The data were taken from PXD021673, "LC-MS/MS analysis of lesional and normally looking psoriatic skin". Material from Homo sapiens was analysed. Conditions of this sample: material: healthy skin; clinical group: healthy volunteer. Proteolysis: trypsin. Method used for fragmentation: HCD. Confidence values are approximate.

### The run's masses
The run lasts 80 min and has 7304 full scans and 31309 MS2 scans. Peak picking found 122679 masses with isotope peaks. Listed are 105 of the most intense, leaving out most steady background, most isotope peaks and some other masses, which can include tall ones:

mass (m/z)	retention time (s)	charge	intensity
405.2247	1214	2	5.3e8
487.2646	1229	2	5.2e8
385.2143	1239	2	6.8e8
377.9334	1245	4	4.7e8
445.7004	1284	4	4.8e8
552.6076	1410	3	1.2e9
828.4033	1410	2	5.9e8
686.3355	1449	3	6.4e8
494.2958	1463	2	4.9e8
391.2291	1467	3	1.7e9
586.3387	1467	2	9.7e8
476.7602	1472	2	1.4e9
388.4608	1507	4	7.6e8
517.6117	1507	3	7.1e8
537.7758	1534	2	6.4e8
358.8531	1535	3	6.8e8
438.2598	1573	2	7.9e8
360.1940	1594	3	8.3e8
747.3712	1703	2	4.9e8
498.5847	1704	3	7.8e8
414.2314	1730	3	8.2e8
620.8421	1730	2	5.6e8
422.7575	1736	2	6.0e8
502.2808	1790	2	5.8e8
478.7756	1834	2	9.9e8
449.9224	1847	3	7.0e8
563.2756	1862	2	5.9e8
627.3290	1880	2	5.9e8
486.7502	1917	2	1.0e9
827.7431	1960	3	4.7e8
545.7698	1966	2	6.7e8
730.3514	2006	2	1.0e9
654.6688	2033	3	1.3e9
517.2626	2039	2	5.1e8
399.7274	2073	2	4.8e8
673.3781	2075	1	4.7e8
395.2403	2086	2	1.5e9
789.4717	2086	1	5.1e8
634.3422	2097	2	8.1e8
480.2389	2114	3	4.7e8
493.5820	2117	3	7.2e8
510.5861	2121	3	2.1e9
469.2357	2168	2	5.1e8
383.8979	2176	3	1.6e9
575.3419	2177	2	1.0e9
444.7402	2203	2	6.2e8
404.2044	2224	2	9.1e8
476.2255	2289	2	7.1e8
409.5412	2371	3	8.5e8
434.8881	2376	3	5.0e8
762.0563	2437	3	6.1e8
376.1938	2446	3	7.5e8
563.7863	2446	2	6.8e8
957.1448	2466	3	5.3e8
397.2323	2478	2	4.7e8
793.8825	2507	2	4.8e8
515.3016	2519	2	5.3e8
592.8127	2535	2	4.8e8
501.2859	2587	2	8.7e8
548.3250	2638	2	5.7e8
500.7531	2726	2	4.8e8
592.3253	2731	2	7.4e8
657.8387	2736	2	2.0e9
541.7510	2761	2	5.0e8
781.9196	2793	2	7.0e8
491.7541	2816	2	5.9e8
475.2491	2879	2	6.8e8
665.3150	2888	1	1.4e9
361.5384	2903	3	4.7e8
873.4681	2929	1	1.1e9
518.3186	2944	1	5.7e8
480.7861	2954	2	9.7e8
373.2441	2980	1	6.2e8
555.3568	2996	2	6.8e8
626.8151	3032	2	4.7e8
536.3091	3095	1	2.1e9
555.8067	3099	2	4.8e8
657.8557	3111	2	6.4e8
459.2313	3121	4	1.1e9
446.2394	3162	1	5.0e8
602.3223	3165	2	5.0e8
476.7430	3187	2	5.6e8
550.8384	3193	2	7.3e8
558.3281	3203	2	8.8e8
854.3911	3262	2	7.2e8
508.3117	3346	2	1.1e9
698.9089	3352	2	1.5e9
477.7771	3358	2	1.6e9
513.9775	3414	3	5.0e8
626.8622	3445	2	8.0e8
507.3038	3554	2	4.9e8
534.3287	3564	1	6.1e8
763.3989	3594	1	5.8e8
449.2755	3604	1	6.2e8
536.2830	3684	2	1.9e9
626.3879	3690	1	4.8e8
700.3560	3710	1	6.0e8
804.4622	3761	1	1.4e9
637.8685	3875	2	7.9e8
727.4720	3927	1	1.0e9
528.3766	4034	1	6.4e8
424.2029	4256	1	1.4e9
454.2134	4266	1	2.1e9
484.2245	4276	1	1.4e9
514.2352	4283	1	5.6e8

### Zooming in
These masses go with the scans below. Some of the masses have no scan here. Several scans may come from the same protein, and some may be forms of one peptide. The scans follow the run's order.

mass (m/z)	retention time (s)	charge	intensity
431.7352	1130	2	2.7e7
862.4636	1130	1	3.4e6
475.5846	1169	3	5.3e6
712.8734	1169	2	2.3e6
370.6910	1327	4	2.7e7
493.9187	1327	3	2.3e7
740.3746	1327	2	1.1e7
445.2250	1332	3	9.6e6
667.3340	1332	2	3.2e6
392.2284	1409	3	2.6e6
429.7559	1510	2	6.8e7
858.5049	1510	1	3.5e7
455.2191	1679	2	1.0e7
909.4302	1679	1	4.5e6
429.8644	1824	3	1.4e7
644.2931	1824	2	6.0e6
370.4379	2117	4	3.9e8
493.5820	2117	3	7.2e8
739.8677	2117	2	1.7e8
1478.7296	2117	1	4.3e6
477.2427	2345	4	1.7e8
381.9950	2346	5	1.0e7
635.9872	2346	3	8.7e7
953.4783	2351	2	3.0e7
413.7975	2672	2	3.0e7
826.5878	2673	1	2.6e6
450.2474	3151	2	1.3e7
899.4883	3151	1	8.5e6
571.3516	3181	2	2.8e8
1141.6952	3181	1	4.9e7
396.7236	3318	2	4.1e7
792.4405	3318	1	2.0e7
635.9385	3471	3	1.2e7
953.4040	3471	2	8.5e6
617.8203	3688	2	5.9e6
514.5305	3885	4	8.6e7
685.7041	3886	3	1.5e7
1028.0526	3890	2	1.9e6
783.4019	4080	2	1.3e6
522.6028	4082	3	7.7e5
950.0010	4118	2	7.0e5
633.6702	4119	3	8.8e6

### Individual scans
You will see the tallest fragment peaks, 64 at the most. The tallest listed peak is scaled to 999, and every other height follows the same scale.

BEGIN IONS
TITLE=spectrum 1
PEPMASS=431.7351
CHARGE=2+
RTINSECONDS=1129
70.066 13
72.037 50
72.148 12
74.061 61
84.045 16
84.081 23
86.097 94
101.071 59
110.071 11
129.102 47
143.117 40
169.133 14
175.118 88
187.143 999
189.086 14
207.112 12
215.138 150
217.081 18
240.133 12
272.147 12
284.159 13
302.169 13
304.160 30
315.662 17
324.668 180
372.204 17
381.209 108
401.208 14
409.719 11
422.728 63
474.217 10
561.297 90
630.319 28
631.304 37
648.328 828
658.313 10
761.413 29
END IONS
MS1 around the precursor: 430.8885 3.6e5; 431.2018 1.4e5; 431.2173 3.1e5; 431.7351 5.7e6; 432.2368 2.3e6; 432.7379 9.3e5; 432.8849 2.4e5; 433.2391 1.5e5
Interpreted peaks:
y1 175.12
y2 304.16
y4 561.30
y5 648.33
y5(2+) 324.67
y6 761.41
y6(2+) 381.21
b2 215.14
b3 302.17
y4-H2O(2+) 272.15
y5-H2O 630.32
y5-NH3 631.30
y5-H2O(2+) 315.66
y6-H2O(2+) 372.20
b3-H2O 284.16
a1 74.06
a2 187.14
precursor-H2O(2+) 422.73
int. SE-CO 189.09
int. SE 217.08
int. SEKE 474.22
immonium E-H2O 84.05
immonium K-NH3 84.08
immonium L/I 86.10
Putative peptide: TLSEKER
Conf.: almost certain, 98%
Source protein: Albumin (ALB, P02768)

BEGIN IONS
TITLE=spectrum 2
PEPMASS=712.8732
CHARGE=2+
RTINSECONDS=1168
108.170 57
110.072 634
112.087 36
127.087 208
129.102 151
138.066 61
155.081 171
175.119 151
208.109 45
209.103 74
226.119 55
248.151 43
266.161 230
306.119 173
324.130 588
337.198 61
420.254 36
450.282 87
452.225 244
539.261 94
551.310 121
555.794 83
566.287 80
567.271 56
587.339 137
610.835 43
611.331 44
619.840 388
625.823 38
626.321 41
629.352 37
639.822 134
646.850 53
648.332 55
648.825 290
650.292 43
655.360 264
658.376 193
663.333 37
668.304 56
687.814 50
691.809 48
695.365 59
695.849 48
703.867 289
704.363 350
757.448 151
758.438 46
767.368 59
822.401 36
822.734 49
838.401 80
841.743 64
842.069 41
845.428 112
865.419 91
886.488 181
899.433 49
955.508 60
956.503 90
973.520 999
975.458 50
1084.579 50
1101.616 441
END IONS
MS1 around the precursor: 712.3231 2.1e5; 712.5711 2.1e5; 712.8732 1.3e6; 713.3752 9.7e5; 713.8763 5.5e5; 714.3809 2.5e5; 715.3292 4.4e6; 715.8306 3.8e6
Interpreted peaks:
y3 450.28
y4 587.34
y5 658.38
y6 757.45
y7 886.49
y8 973.52
y9 1101.62
y9(2+) 551.31
y10(2+) 619.84
y11(2+) 655.36
b3 324.13
b4 452.23
b5 539.26
b6 668.30
b7 767.37
b8 838.40
b9 975.46
b10(2+) 566.29
b11(2+) 639.82
y1-H2O 129.10
y8-H2O 955.51
y8-NH3 956.50
y9-NH3 1084.58
y10-H2O(2+) 610.84
y10-NH3(2+) 611.33
y11-NH3(2+) 646.85
b3-H2O 306.12
b6-H2O 650.29
precursor-H2O(2+) 703.87
precursor-NH3(2+) 704.36
int. AH 209.10
int. HK 266.16
int. AHK 337.20
immonium H 110.07
immonium R-NH3 112.09
Putative peptide: DAHKSEVAHRFK
Conf.: almost certain, 99%
Source protein: Albumin (ALB, P02768)

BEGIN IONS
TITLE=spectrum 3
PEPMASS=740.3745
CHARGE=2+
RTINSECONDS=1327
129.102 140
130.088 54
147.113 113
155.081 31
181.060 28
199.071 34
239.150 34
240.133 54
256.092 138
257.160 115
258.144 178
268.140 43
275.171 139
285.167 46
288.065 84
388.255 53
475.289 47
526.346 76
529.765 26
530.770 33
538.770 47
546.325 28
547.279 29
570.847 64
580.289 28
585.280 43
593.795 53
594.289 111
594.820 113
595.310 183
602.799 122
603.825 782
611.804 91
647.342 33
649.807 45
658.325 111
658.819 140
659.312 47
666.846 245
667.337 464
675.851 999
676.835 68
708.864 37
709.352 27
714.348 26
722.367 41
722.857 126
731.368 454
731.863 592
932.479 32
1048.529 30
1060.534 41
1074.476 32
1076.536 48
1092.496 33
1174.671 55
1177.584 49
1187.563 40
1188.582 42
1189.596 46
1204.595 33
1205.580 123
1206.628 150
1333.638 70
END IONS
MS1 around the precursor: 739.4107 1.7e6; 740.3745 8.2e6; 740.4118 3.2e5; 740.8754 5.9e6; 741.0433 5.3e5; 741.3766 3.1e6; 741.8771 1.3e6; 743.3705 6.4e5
Interpreted peaks:
y1 147.11
y2 275.17
y3 388.26
y4 475.29
y5 546.33
b2 285.17
b4 526.35
b7 1092.50
b8 1205.58
b9 1333.64
y1-H2O 129.10
y1-NH3 130.09
y2-H2O 257.16
y2-NH3 258.14
y8-H2O 1177.58
y9-H2O(2+) 667.34
b2-NH3 268.14
b7-H2O 1074.48
b8-H2O 1187.56
b8-H2O(2+) 594.29
b9-H2O(2+) 658.33
precursor-H2O(2+) 731.37
precursor-NH3(2+) 731.86
Putative peptide: QRLKC(gsh)ASLQK
Conf.: highly likely, 90%
Source protein: Albumin (ALB, P02768)

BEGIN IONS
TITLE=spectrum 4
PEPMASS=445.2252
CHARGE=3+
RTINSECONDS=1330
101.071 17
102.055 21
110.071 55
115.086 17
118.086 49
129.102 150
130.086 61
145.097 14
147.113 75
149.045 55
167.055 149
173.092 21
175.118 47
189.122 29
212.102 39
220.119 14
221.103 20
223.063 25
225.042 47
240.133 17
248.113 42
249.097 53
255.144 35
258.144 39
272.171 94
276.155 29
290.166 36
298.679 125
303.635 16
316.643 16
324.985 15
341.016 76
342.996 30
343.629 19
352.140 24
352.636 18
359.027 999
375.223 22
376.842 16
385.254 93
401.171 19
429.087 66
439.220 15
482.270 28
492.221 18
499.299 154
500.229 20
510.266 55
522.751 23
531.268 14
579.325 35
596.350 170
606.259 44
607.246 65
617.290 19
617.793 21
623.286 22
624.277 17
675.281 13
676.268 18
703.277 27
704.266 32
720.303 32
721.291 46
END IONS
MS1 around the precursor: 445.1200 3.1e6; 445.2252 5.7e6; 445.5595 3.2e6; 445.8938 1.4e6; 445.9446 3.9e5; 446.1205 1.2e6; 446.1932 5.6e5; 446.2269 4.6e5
Interpreted peaks:
y1 175.12
y2 272.17
y3 385.25
y4 499.30
y5 596.35
y5(2+) 298.68
b5 624.28
y2-NH3 255.14
y4-NH3 482.27
y5-NH3 579.33
y5-NH3(2+) 290.17
b2-H2O 248.11
b2-NH3 249.10
b4-NH3 492.22
b5-H2O 606.26
b5-NH3 607.25
b5-H2O(2+) 303.64
b6-H2O 720.30
b6-NH3 721.29
b9-H2O(2+) 522.75
a1 101.07
precursor-H2O(3+) 439.22
immonium H 110.07
Putative peptide: QHKDDNPNLPR
Conf.: almost certain, 99%
Source protein: Albumin (ALB, P02768)

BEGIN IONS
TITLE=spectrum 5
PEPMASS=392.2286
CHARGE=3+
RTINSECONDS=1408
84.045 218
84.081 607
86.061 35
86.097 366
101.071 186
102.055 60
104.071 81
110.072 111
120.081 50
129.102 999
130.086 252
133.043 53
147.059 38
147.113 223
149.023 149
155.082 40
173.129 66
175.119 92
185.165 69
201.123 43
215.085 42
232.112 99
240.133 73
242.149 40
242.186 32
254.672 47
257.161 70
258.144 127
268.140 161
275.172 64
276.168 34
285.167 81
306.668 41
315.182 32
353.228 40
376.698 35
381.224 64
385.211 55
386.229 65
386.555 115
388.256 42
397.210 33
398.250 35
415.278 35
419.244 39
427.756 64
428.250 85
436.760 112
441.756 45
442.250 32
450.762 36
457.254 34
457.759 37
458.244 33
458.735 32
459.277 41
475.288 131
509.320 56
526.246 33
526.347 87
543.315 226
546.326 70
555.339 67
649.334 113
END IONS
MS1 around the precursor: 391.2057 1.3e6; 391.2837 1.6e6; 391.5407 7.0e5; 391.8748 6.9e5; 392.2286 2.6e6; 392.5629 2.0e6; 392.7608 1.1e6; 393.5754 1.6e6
Relative to scan 3, this peptide measures about 305.07 Da lighter. Shared peaks include scan 3's b2, b4, y1, y2, y3, y4 and y5.
Interpreted peaks:
y1 147.11
y2 275.17
y3 388.26
y4 475.29
y5 546.33
y6 649.33
b2 285.17
b3 398.25
b4 526.35
b5(2+) 315.18
b8(2+) 450.76
y1-H2O 129.10
y1-NH3 130.09
y2-H2O 257.16
y2-NH3 258.14
y8-H2O(2+) 436.76
b2-NH3 268.14
b3-NH3 381.22
b4-NH3 509.32
b4-H2O(2+) 254.67
b5-NH3(2+) 306.67
b7-H2O(2+) 385.21
b8-H2O(2+) 441.76
b8-NH3(2+) 442.25
a1 101.07
precursor-H2O(3+) 386.23
precursor-NH3(3+) 386.56
int. SL-CO 173.13
int. SL 201.12
int. KC 232.11
int. LQ 242.15
int. LK 242.19
immonium Q-NH3 84.05
immonium K-NH3 84.08
immonium L/I 86.10
Putative peptide: QRLKCASLQK
Conf.: almost certain, 99%
Source protein: Albumin (ALB, P02768)

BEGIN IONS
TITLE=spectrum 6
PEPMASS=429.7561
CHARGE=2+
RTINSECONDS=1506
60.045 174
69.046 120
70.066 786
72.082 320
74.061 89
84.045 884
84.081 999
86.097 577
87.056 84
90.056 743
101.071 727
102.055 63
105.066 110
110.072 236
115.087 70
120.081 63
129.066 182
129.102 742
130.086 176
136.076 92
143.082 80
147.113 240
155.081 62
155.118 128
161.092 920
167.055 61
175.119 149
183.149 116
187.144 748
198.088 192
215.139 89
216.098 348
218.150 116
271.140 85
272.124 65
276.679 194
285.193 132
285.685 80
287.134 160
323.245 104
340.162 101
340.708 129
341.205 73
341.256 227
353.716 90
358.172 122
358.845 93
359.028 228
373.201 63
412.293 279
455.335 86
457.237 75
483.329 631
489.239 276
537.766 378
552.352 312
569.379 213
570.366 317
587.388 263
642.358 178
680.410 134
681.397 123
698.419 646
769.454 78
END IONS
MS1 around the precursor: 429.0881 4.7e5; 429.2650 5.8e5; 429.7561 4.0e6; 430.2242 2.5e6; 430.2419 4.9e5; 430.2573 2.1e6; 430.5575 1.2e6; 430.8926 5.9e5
Interpreted peaks:
y1 90.06
y2 161.09
b3 341.26
b4 412.29
b5 483.33
b6 570.37
b6(2+) 285.69
b7 698.42
b8 769.45
y2-H2O 143.08
y3-H2O 271.14
y3-NH3 272.12
y4-H2O 358.17
b3-H2O 323.25
b6-H2O 552.35
b6-H2O(2+) 276.68
b7-H2O 680.41
b7-NH3 681.40
b7-H2O(2+) 340.71
b7-NH3(2+) 341.21
a5 455.34
int. ASQ 287.13
immonium S 60.05
immonium V 72.08
immonium Q-NH3 84.05
immonium K-NH3 84.08
immonium L/I 86.10
immonium Q 101.07
Putative peptide: KLVAASQAA
Conf.: almost certain, 99%
Source protein: Albumin (ALB, P02768)

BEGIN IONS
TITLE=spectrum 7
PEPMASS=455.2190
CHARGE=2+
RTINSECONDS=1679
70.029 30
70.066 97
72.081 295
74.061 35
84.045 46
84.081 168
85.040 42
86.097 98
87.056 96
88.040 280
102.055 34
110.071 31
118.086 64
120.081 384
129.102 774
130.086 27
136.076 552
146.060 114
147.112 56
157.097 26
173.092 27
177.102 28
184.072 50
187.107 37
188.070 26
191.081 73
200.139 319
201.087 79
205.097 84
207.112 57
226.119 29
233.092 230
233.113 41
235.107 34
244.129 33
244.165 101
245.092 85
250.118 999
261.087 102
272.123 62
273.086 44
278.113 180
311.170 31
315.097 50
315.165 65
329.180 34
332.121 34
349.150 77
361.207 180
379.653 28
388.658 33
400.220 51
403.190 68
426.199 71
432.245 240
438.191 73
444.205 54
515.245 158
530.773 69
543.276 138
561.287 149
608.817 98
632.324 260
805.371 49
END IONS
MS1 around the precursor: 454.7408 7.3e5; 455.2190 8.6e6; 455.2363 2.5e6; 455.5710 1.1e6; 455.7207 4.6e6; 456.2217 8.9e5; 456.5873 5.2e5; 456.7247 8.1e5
Interpreted peaks:
y1 118.09
y2 233.11
y3 361.21
y4 432.25
y5 561.29
y6 632.32
b2 278.11
b3 349.15
y5-H2O 543.28
b2-NH3 261.09
b3-NH3 332.12
a1 87.06
a2 250.12
int. AE-CO 173.09
int. AK 200.14
int. AE 201.09
int. YA-CO 207.11
int. YA 235.11
int. KD 244.13
int. AEA 272.12
int. EAK-H2O 311.17
int. AKD 315.17
int. EAK 329.18
int. AEAK 400.22
immonium V 72.08
immonium E-H2O 84.05
immonium K-NH3 84.08
immonium D 88.04
immonium E 102.06
immonium Y 136.08
Putative peptide: NYAEAKDV
Conf.: almost certain, 99%
Source protein: Albumin (ALB, P02768)

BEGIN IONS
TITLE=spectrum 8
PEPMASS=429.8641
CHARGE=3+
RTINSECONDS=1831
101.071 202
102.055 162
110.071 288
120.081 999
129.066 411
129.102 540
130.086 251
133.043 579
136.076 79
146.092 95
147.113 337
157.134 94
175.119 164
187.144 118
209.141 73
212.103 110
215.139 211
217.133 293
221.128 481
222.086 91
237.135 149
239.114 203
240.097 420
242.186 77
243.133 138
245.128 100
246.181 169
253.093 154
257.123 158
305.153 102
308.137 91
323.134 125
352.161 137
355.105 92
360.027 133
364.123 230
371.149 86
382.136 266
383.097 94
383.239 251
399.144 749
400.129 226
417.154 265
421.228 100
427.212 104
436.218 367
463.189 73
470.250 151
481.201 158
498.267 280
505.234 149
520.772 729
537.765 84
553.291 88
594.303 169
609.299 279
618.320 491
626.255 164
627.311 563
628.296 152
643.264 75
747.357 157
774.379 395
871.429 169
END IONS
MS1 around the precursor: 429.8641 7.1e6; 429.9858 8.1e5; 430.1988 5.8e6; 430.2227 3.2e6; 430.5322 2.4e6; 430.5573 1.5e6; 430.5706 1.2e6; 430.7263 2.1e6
Interpreted peaks:
y1 147.11
y2 246.18
y3 383.24
y4 498.27
y5 627.31
y6 774.38
y7 871.43
y7(2+) 436.22
b2 257.12
b3 417.15
y1-H2O 129.10
y1-NH3 130.09
y5-H2O 609.30
y5-H2O(2+) 305.15
y7-H2O(2+) 427.21
b2-H2O 239.11
b2-NH3 240.10
b3-H2O 399.14
b3-NH3 400.13
b5-H2O 643.26
a1 101.07
int. HV-CO 209.14
int. PF-CO 217.13
int. HV 237.14
int. PF 245.13
int. DH 253.09
int. DHV 352.16
int. EDH-H2O 364.12
int. EDH 382.14
int. EDHV 481.20
int. PFEDH 626.26
immonium E 102.06
immonium H 110.07
immonium F 120.08
immonium C(cam) 133.04
Putative peptide: QQC(cam)PFEDHVK
Conf.: almost certain, 99%
Source protein: Albumin (ALB, P02768)

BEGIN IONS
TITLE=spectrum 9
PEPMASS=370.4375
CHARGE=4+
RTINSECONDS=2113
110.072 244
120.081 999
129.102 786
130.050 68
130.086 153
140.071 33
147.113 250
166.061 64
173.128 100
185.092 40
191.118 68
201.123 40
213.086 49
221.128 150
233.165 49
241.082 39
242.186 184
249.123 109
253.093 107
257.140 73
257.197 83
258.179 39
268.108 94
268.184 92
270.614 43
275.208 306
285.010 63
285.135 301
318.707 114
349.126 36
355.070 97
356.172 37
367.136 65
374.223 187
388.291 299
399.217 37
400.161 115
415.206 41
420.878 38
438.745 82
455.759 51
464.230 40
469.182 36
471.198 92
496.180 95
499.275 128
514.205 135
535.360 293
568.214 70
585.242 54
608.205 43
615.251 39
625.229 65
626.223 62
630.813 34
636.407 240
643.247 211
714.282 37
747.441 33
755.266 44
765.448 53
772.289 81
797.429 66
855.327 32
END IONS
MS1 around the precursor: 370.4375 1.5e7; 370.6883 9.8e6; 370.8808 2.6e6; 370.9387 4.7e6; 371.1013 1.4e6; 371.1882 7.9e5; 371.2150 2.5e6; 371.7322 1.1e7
Interpreted peaks:
y1 147.11
y2 275.21
y3 388.29
y4 535.36
y4(2+) 268.18
y5 636.41
y5(2+) 318.71
y6 765.45
y10(2+) 630.81
y10(3+) 420.88
b3 356.17
b4 471.20
b5 585.24
b6 714.28
y1-H2O 129.10
y1-NH3 130.09
y2-H2O 257.20
y2-NH3 258.18
y6-H2O 747.44
y6-H2O(2+) 374.22
y7-H2O(2+) 438.75
b5-NH3 568.21
a2 191.12
int. TF-CO 221.13
int. LK 242.19
int. TF 249.12
int. HD 253.09
int. FH-CO 257.14
int. FH 285.14
int. HDN 367.14
int. FHD 400.16
int. HDNE 496.18
int. FHDN 514.21
immonium H 110.07
immonium F 120.08
Putative peptide: AFHDNEETFLKK
Conf.: almost certain, 99%
Source protein: Albumin (ALB, P02768)

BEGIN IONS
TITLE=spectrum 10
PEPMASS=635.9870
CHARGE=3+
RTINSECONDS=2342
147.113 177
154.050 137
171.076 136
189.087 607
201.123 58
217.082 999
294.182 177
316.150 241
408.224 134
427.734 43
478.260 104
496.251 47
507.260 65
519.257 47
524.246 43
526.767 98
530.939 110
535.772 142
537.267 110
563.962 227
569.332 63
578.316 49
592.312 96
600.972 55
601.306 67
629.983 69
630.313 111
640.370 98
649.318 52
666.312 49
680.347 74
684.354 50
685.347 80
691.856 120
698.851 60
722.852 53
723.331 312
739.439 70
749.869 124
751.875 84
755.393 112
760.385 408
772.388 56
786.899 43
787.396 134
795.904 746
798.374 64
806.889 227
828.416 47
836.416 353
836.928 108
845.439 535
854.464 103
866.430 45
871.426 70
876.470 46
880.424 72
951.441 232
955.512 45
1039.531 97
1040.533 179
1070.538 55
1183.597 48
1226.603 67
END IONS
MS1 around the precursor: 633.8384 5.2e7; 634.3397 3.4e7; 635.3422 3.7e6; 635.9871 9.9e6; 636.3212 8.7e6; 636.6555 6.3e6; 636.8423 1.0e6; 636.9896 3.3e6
Interpreted peaks:
y1 147.11
y2 294.18
y3 408.22
y4 537.27
y5 666.31
y6 723.33
y7 836.42
y8 951.44
y10 1226.60
y11(2+) 691.86
y12(2+) 760.39
y13(2+) 795.90
y13(3+) 530.94
y14(2+) 845.44
y14(3+) 563.96
b2 217.08
b3 316.15
b5 524.25
b6 680.35
b8 955.51
b8(2+) 478.26
b9 1070.54
b9(2+) 535.77
b10(2+) 592.31
b12(2+) 685.35
b13(2+) 749.87
b14(2+) 806.89
b15(2+) 880.42
y4-H2O 519.26
y12-NH3(2+) 751.88
y13-H2O(2+) 786.90
y13-NH3(2+) 787.40
y14-NH3(2+) 836.93
b9-H2O(2+) 526.77
b14-NH3(2+) 798.37
b15-H2O(2+) 871.43
a2 189.09
a5 496.25
precursor-H2O(3+) 629.98
precursor-NH3(3+) 630.31
int. HRFK 569.33
Putative peptide: SEVAHRFKDLGEENFK
Conf.: almost certain, 99%
Source protein: Albumin (ALB, P02768)

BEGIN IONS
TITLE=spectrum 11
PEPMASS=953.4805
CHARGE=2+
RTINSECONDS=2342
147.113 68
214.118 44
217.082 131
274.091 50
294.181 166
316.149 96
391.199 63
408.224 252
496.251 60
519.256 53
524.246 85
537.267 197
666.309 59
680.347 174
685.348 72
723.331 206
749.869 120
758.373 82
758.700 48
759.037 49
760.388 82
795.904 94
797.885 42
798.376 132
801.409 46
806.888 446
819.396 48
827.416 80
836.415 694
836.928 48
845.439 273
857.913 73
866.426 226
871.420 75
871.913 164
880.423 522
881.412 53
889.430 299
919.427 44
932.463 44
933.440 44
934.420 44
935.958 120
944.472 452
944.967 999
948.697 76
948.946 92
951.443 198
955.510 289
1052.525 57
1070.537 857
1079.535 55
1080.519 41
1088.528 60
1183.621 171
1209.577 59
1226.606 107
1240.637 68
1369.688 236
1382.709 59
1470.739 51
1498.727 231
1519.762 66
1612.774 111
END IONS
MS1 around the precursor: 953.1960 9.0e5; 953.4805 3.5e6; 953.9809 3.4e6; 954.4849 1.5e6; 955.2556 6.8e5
The same neutral mass as scan 10, in a different charge state and at about the same time. The peaks in common include that scan's y5, y6, y7, y8, y10, y12(2+), y13(2+) and y14(2+).
Interpreted peaks:
y1 147.11
y2 294.18
y3 408.22
y4 537.27
y5 666.31
y6 723.33
y7 836.42
y8 951.44
y9 1079.54
y10 1226.61
y11 1382.71
y12 1519.76
y12(2+) 760.39
y13(2+) 795.90
y14(2+) 845.44
b2 217.08
b3 316.15
b5 524.25
b6 680.35
b7 827.42
b8 955.51
b9 1070.54
b10 1183.62
b11 1240.64
b12 1369.69
b12(2+) 685.35
b13 1498.73
b13(2+) 749.87
b14 1612.77
b14(2+) 806.89
b15(2+) 880.42
y3-NH3 391.20
y4-H2O 519.26
y7-NH3 819.40
y8-H2O 933.44
y8-NH3 934.42
y10-NH3 1209.58
y14-NH3(2+) 836.93
b9-H2O 1052.53
b14-H2O(2+) 797.89
b14-NH3(2+) 798.38
b15-H2O(2+) 871.42
b15-NH3(2+) 871.91
a5 496.25
a13 1470.74
precursor-H2O(2+) 944.47
precursor-NH3(2+) 944.97
Putative peptide: SEVAHRFKDLGEENFK
Conf.: almost certain, 99%
Source protein: Albumin (ALB, P02768)

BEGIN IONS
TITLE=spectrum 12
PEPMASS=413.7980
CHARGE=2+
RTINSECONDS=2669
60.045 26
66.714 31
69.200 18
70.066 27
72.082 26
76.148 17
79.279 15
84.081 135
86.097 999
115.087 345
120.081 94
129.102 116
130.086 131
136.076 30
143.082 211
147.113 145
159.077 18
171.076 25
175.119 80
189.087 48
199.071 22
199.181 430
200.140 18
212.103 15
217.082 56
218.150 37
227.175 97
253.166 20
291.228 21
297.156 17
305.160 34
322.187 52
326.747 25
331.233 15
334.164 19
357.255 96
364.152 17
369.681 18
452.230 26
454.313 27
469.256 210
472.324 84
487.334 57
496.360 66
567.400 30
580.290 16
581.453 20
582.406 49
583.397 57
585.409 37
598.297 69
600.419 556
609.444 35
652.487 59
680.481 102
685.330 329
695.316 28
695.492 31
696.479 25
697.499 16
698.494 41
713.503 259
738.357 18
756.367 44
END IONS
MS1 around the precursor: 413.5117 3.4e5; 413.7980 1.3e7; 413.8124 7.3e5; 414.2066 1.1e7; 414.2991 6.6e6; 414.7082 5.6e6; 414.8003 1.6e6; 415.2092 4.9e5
Interpreted peaks:
y1 147.11
y2 218.15
y3 331.23
y4 487.33
y5 600.42
y6 713.50
y6(2+) 357.26
b2 227.18
b4 496.36
b5 609.44
b6 680.48
y1-H2O 129.10
y1-NH3 130.09
y2-H2O 200.14
y5-NH3 583.40
y6-NH3 696.48
a2 199.18
a5 581.45
a6 652.49
int. LRLA 454.31
immonium K-NH3 84.08
immonium L/I 86.10
Putative peptide: LLLRLAK
Conf.: almost certain, 99%
Source protein: Albumin (ALB, P02768) (or a close relative)

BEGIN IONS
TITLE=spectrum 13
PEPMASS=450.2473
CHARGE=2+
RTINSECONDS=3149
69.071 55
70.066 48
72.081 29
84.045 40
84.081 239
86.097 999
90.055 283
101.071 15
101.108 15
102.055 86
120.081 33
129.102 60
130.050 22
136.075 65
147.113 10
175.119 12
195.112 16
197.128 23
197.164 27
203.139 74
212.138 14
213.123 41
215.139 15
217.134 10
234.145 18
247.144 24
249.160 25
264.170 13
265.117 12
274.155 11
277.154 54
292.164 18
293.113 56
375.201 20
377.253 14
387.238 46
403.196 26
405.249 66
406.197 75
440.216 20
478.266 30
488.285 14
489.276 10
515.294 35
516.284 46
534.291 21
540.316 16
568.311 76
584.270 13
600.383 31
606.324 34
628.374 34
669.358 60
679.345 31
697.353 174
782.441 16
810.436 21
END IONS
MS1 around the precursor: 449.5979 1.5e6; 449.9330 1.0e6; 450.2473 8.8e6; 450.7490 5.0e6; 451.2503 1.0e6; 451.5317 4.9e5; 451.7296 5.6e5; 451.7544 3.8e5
Interpreted peaks:
y1 90.06
y2 203.14
b2 292.16
b3 405.25
b4 568.31
b5 697.35
b6 810.44
b2-H2O 274.16
b3-H2O 387.24
b5-H2O 679.35
a1 101.11
a2 264.17
a3 377.25
a4 540.32
a5 669.36
a6 782.44
int. YL-CO 249.16
int. YE-CO 265.12
int. YL 277.15
int. YE 293.11
int. LYE 406.20
int. YLY 440.22
immonium E-H2O 84.05
immonium K-NH3 84.08
immonium L/I 86.10
immonium E 102.06
immonium Y 136.08
Putative peptide: KYLYEIA
Conf.: highly likely, 95%
Source protein: Albumin (ALB, P02768)

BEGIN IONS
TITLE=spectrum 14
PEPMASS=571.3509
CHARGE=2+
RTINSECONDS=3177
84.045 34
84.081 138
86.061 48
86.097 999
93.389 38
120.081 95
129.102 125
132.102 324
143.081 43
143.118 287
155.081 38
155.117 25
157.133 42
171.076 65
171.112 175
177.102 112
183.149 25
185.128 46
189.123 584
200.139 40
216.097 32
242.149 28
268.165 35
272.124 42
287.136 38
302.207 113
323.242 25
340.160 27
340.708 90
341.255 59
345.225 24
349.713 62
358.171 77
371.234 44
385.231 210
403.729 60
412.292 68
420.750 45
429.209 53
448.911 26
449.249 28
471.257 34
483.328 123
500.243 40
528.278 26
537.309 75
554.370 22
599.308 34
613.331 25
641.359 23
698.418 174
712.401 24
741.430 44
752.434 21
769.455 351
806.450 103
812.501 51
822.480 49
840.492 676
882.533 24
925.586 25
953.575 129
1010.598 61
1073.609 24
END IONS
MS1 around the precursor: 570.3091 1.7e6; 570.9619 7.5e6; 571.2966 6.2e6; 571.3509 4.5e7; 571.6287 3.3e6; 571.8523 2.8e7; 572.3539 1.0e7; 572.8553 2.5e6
Against scan 6, this peptide measures about 283.19 Da heavier. Recurring here: scan 6's b3, b4, b5, b7 and b8.
Interpreted peaks:
y1 132.10
y2 189.12
y3 302.21
b3 341.26
b4 412.29
b5 483.33
b7 698.42
b7(2+) 349.71
b8 769.46
b8(2+) 385.23
b9 840.49
b9(2+) 420.75
b10 953.58
b11 1010.60
y2-H2O 171.11
y7-H2O 641.36
y8-H2O 712.40
b3-H2O 323.24
b7-H2O(2+) 340.71
b8-NH3 752.43
b9-H2O 822.48
a9 812.50
a10 925.59
int. AA 143.08
int. AL-CO 157.13
int. AL 185.13
int. SQ 216.10
int. VAA 242.15
int. ASQ 287.14
int. AASQ 358.17
immonium Q-NH3 84.05
immonium K-NH3 84.08
immonium L/I 86.10
Putative peptide: KLVAASQAALGL
Conf.: almost certain, 99%
Source protein: Albumin (ALB, P02768)

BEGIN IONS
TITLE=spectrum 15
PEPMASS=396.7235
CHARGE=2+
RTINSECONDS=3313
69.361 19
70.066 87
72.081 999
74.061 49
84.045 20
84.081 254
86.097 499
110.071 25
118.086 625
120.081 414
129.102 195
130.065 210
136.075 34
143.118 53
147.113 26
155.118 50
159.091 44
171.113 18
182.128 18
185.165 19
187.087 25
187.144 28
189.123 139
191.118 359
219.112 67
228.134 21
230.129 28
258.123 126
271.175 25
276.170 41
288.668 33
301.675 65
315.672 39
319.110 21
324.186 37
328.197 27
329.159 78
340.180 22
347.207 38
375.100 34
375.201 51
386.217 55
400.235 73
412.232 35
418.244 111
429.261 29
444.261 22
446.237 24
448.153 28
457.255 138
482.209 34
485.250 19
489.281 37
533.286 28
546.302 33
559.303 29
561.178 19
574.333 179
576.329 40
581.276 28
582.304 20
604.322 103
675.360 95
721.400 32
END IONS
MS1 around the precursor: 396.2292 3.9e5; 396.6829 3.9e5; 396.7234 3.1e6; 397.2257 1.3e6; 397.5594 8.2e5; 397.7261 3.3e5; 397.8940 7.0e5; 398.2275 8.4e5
Interpreted peaks:
y1 118.09
y2 189.12
y3 375.20
y4 446.24
y5 574.33
y6 721.40
b2 219.11
b3 347.21
b4 418.24
b5 604.32
b6 675.36
y2-H2O 171.11
b4-H2O 400.24
a2 191.12
a5 576.33
int. AW-CO 230.13
int. AW 258.12
int. FK 276.17
int. AWA 329.16
int. KAW 386.22
int. KAWA 457.26
int. FKAW 533.29
immonium V 72.08
immonium K-NH3 84.08
immonium F 120.08
immonium W 159.09
Putative peptide: AFKAWAV
Conf.: almost certain, 99%
Source protein: Albumin (ALB, P02768)

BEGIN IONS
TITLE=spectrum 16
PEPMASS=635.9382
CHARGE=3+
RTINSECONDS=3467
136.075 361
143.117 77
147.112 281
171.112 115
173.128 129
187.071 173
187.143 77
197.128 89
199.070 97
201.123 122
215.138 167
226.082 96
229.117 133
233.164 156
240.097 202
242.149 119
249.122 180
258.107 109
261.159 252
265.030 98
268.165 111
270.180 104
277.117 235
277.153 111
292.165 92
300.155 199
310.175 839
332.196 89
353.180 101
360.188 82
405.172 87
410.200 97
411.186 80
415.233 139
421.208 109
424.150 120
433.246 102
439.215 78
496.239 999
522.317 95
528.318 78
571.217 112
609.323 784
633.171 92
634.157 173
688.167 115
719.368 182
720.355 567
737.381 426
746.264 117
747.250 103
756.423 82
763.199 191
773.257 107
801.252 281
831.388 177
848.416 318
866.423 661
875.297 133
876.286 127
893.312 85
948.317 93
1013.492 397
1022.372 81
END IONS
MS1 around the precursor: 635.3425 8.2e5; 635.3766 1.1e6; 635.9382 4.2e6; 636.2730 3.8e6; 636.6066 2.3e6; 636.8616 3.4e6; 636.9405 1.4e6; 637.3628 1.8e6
Interpreted peaks:
y1 147.11
y2 310.18
y3 439.22
y4 496.24
y5 609.32
y6 737.38
y7 866.42
y8 1013.49
b5 893.31
y2-H2O 292.17
y3-H2O 421.21
y6-H2O 719.37
y6-NH3 720.36
y6-H2O(2+) 360.19
y7-H2O 848.42
b2-NH3 226.08
b3-H2O 633.17
b3-NH3 634.16
b4-NH3 763.20
b5-H2O 875.30
b5-NH3 876.29
b6-H2O 1022.37
int. LG-CO 143.12
int. LG 171.11
int. GE 187.07
int. LF-CO 233.16
int. EQ-H2O 240.10
int. QL 242.15
int. FE-CO 249.12
int. EQ 258.11
int. LF 261.16
int. FE 277.12
int. LGE 300.16
immonium Y 136.08
Putative peptide: QNC(gsh)ELFEQLGEYK
Conf.: highly likely, 90%
Source protein: Albumin (ALB, P02768)

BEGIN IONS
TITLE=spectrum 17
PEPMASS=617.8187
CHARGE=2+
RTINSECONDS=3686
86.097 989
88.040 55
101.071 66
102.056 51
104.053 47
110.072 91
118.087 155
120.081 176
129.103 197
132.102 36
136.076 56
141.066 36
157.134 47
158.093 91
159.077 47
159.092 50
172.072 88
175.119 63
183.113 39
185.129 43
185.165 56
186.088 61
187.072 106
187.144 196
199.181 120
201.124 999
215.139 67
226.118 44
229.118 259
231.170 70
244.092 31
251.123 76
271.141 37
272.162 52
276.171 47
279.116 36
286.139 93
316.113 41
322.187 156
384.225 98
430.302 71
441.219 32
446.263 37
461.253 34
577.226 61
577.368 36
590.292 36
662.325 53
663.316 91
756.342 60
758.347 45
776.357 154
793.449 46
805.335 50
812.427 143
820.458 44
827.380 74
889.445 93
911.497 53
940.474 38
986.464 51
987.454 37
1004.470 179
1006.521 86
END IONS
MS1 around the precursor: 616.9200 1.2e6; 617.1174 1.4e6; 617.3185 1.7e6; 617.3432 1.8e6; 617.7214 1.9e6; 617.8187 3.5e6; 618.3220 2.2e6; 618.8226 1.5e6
Interpreted peaks:
y1 118.09
y2 231.17
y4 430.30
y5 577.37
y7 820.46
y9 1006.52
b2 229.12
b3 286.14
b7 805.34
b9 1004.47
b9-H2O 986.46
a1 88.04
a2 201.12
int. AL-CO 157.13
int. GE-CO 159.08
int. AL 185.13
int. GE 187.07
int. EN 244.09
int. FK 276.17
int. GEE 316.11
int. NFKA 461.25
immonium L/I 86.10
immonium E 102.06
immonium F 120.08
Putative peptide: DLGEENFKALV
Conf.: almost certain, 99%
Source protein: Albumin (ALB, P02768)

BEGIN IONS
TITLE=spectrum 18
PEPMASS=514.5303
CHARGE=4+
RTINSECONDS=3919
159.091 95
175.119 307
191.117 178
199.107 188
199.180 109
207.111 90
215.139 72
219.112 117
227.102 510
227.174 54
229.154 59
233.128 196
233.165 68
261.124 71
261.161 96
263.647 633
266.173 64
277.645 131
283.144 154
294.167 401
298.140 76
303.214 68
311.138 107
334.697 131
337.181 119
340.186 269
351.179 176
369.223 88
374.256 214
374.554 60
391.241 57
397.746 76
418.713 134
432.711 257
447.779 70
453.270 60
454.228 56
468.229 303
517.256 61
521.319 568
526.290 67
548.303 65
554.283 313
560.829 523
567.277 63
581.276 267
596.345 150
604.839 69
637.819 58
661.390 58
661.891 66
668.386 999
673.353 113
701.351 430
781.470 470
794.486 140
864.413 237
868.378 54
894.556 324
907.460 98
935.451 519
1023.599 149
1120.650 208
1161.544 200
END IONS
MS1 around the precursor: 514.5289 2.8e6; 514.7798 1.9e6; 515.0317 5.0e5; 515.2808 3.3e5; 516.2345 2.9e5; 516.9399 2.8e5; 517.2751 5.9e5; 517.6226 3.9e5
Interpreted peaks:
y1 175.12
y2 303.21
y4 521.32
y4(2+) 261.16
y5 668.39
y5(2+) 334.70
y6 781.47
y6(2+) 391.24
y7 894.56
y7(2+) 447.78
y8 1023.60
y9 1120.65
y9(2+) 560.83
y10(2+) 596.35
b2 294.17
b4 554.28
b4(2+) 277.65
b5 701.35
b5(2+) 351.18
b6 864.41
b6(2+) 432.71
b7 935.45
b7(2+) 468.23
b9 1161.54
b9(2+) 581.28
b10(2+) 637.82
a2 266.17
a4 526.29
a5 673.35
a7 907.46
int. FA-CO 191.12
int. PE-CO 199.11
int. LL-CO 199.18
int. FA 219.11
int. PE 227.10
int. LL 227.17
int. PY-CO 233.13
int. PY 261.12
int. YF-CO 283.14
int. APE 298.14
int. YF 311.14
int. PEL 340.19
int. PELL 453.27
Putative peptide: RHPYFYAPELLFFAKR
Conf.: almost certain, 99%
Source protein: Albumin (ALB, P02768)

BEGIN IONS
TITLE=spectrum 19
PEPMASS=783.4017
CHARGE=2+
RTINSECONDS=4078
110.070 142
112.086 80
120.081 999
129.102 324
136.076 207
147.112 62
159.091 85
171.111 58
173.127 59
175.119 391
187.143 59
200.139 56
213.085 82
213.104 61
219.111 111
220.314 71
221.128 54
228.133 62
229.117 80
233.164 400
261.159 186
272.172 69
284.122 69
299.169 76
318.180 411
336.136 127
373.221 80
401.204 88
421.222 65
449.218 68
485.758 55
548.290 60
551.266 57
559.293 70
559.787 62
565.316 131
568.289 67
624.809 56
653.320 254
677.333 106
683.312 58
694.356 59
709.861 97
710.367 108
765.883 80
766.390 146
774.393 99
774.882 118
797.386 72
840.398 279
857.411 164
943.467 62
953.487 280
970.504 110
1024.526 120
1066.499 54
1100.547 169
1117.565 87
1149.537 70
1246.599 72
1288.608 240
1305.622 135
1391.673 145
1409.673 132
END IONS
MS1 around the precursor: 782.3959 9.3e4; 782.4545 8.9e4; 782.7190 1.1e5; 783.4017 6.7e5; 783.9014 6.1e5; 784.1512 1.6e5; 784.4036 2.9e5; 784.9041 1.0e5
Interpreted peaks:
y1 175.12
y4 565.32
y5 694.36
y6 857.41
y7 970.50
y7(2+) 485.76
y8 1117.57
y8(2+) 559.29
y9(2+) 624.81
y10 1305.62
y10(2+) 653.32
y11(2+) 709.86
b2 261.16
b3 318.18
b4 449.22
b11 1391.67
y4-NH3 548.29
y5-NH3 677.33
y6-NH3 840.40
y7-NH3 953.49
y8-NH3 1100.55
y10-NH3 1288.61
a2 233.16
a4 421.22
precursor-H2O(2+) 774.39
precursor-NH3(2+) 774.88
int. LG 171.11
int. GMF 336.14
immonium R-NH3 112.09
immonium F 120.08
immonium Y 136.08
y11(2+) M+1 710.37
Putative peptide: FLGMFLYEYARR
Conf.: almost certain, 99%
Source protein: Albumin (ALB, P02768)

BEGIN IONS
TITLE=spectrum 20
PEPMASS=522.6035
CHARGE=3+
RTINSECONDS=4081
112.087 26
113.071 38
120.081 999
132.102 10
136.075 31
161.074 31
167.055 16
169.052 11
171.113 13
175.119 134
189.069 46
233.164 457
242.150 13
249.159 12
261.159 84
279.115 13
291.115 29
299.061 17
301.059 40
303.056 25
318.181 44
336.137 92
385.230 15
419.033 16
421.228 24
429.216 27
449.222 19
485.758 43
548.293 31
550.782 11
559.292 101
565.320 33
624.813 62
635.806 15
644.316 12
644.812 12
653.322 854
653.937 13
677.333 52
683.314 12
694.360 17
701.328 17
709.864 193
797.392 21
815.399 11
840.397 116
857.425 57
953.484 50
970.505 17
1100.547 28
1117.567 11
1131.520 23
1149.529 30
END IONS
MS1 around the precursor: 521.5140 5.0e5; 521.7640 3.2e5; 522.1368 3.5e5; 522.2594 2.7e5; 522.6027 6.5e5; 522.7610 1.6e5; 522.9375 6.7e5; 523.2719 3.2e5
The same neutral mass as scan 19, in a different charge state and at about the same time. Recurring here: that scan's y6, y7, y7(2+), y8, y8(2+), y9(2+), y10(2+) and y11(2+).
Interpreted peaks:
y1 175.12
y4 565.32
y5 694.36
y6 857.43
y6(2+) 429.22
y7 970.51
y7(2+) 485.76
y8 1117.57
y8(2+) 559.29
y9(2+) 624.81
y10(2+) 653.32
y11(2+) 709.86
b2 261.16
b3 318.18
b4 449.22
y3-NH3 385.23
y4-NH3 548.29
y5-NH3 677.33
y6-NH3 840.40
y7-NH3 953.48
y8-NH3 1100.55
y8-NH3(2+) 550.78
y10-H2O(2+) 644.32
y10-NH3(2+) 644.81
a2 233.16
a4 421.23
int. GM-CO 161.07
int. LG 171.11
int. GM 189.07
int. MF 279.12
int. GMF 336.14
immonium R-NH3 112.09
immonium F 120.08
immonium Y 136.08
Putative peptide: FLGMFLYEYARR
Conf.: almost certain, 99%
Source protein: Albumin (ALB, P02768)

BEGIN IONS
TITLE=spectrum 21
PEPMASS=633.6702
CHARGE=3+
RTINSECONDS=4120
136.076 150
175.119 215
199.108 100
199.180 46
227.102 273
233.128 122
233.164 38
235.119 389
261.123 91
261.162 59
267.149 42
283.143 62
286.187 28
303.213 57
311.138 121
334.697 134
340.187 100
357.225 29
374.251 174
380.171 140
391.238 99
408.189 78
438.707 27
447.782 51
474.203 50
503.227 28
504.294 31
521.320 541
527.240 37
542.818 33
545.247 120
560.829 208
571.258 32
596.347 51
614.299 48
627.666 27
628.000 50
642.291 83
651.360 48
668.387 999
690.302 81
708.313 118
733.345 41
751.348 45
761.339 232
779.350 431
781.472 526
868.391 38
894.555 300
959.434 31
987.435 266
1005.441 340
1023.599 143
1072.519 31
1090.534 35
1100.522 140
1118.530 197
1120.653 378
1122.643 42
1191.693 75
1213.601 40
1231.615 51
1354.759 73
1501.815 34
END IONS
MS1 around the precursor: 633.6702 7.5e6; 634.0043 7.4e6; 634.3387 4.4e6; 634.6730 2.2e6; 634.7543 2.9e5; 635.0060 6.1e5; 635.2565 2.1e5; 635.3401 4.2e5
Against scan 18, the neutral mass is about 156.10 Da lighter. Recurring here: scan 18's y6, y6(2+), y7, y7(2+), y8, y9, y9(2+) and y10(2+). Shifted by that mass, divided by the ion's charge: scan 18's b5 to 545.25 (b4 here), b6 to 708.31 (b5 here), b7 to 779.35 (b6 here), b9 to 1005.44 (b8 here), b9(2+) to 503.23 (b8(2+) here).
Interpreted peaks:
y1 175.12
y2 303.21
y3 374.25
y4 521.32
y4(2+) 261.16
y5 668.39
y5(2+) 334.70
y6 781.47
y6(2+) 391.24
y7 894.56
y7(2+) 447.78
y8 1023.60
y9 1120.65
y9(2+) 560.83
y10 1191.69
y10(2+) 596.35
y11 1354.76
y12 1501.82
b2 235.12
b4 545.25
b5 708.31
b6 779.35
b7(2+) 438.71
b8 1005.44
b8(2+) 503.23
b9 1118.53
b10 1231.62
y2-NH3 286.19
y3-NH3 357.23
y4-NH3 504.29
y5-NH3 651.36
b3-H2O 380.17
b4-H2O 527.24
b5-H2O 690.30
b6-H2O 761.34
b8-H2O 987.44
b9-H2O 1100.52
b10-H2O 1213.60
a9 1090.53
precursor-H2O(3+) 627.67
precursor-NH3(3+) 628.00
int. PE-CO 199.11
int. PE 227.10
int. PY-CO 233.13
int. PY 261.12
int. YF-CO 283.14
int. YF 311.14
int. PEL 340.19
int. PYF 408.19
int. YFY 474.20
int. PYFY 571.26
int. PYFYA 642.29
immonium Y 136.08
Putative peptide: HPYFYAPELLFFAKR
Conf.: almost certain, 99%
Source protein: Albumin (ALB, P02768)

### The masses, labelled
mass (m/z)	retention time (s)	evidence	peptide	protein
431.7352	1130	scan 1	TLSEKER	ALB
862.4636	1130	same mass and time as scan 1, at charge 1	TLSEKER	ALB
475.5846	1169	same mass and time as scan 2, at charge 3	DAHKSEVAHRFK	ALB
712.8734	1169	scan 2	DAHKSEVAHRFK	ALB
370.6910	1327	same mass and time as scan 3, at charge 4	QRLKC(gsh)ASLQK	ALB
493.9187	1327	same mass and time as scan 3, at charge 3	QRLKC(gsh)ASLQK	ALB
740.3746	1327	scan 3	QRLKC(gsh)ASLQK	ALB
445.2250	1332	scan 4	QHKDDNPNLPR	ALB
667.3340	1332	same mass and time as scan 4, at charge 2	QHKDDNPNLPR	ALB
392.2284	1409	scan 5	QRLKCASLQK	ALB
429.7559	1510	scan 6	KLVAASQAA	ALB
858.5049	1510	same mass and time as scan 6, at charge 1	KLVAASQAA	ALB
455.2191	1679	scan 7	NYAEAKDV	ALB
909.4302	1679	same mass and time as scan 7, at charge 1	NYAEAKDV	ALB
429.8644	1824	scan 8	QQC(cam)PFEDHVK	ALB
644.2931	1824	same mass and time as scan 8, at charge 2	QQC(cam)PFEDHVK	ALB
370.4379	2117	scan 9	AFHDNEETFLKK	ALB
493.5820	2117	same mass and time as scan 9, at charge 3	AFHDNEETFLKK	ALB
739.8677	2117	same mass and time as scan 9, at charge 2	AFHDNEETFLKK	ALB
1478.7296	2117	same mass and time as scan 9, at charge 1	AFHDNEETFLKK	ALB
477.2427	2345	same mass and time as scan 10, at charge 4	SEVAHRFKDLGEENFK	ALB
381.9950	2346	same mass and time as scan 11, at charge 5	SEVAHRFKDLGEENFK	ALB
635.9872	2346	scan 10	SEVAHRFKDLGEENFK	ALB
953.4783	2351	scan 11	SEVAHRFKDLGEENFK	ALB
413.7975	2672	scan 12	LLLRLAK	ALB (or a close relative)
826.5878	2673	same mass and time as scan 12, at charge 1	LLLRLAK	ALB (or a close relative)
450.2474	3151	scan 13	KYLYEIA	ALB
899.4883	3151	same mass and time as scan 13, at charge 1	KYLYEIA	ALB
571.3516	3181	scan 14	KLVAASQAALGL	ALB
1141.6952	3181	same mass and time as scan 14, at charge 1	KLVAASQAALGL	ALB
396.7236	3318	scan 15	AFKAWAV	ALB
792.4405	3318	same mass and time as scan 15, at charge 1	AFKAWAV	ALB
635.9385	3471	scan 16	QNC(gsh)ELFEQLGEYK	ALB
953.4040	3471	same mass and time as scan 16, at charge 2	QNC(gsh)ELFEQLGEYK	ALB
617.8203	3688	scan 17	DLGEENFKALV	ALB
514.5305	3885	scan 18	RHPYFYAPELLFFAKR	ALB
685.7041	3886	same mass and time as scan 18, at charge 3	RHPYFYAPELLFFAKR	ALB
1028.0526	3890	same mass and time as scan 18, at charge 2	RHPYFYAPELLFFAKR	ALB
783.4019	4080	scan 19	FLGMFLYEYARR	ALB
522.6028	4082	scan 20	FLGMFLYEYARR	ALB
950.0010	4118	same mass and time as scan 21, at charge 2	HPYFYAPELLFFAKR	ALB
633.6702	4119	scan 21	HPYFYAPELLFFAKR	ALB

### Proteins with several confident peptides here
- Scans 1, 2, 3, 4, 5, 6, 7, 8, 9, 10, 11, 12, 13, 14, 15, 16, 17, 18, 19, 20 and 21: 18 peptides of Albumin (ALB, P02768). These scans cover residues 25-47, 56-65, 128-138, 150-167, 169-184, 220-229, 234-240, 342-361, 369-375, 414-426, 539-545 and 598-609 of its 609 residues. 1 of the peptides could also come from a close relative.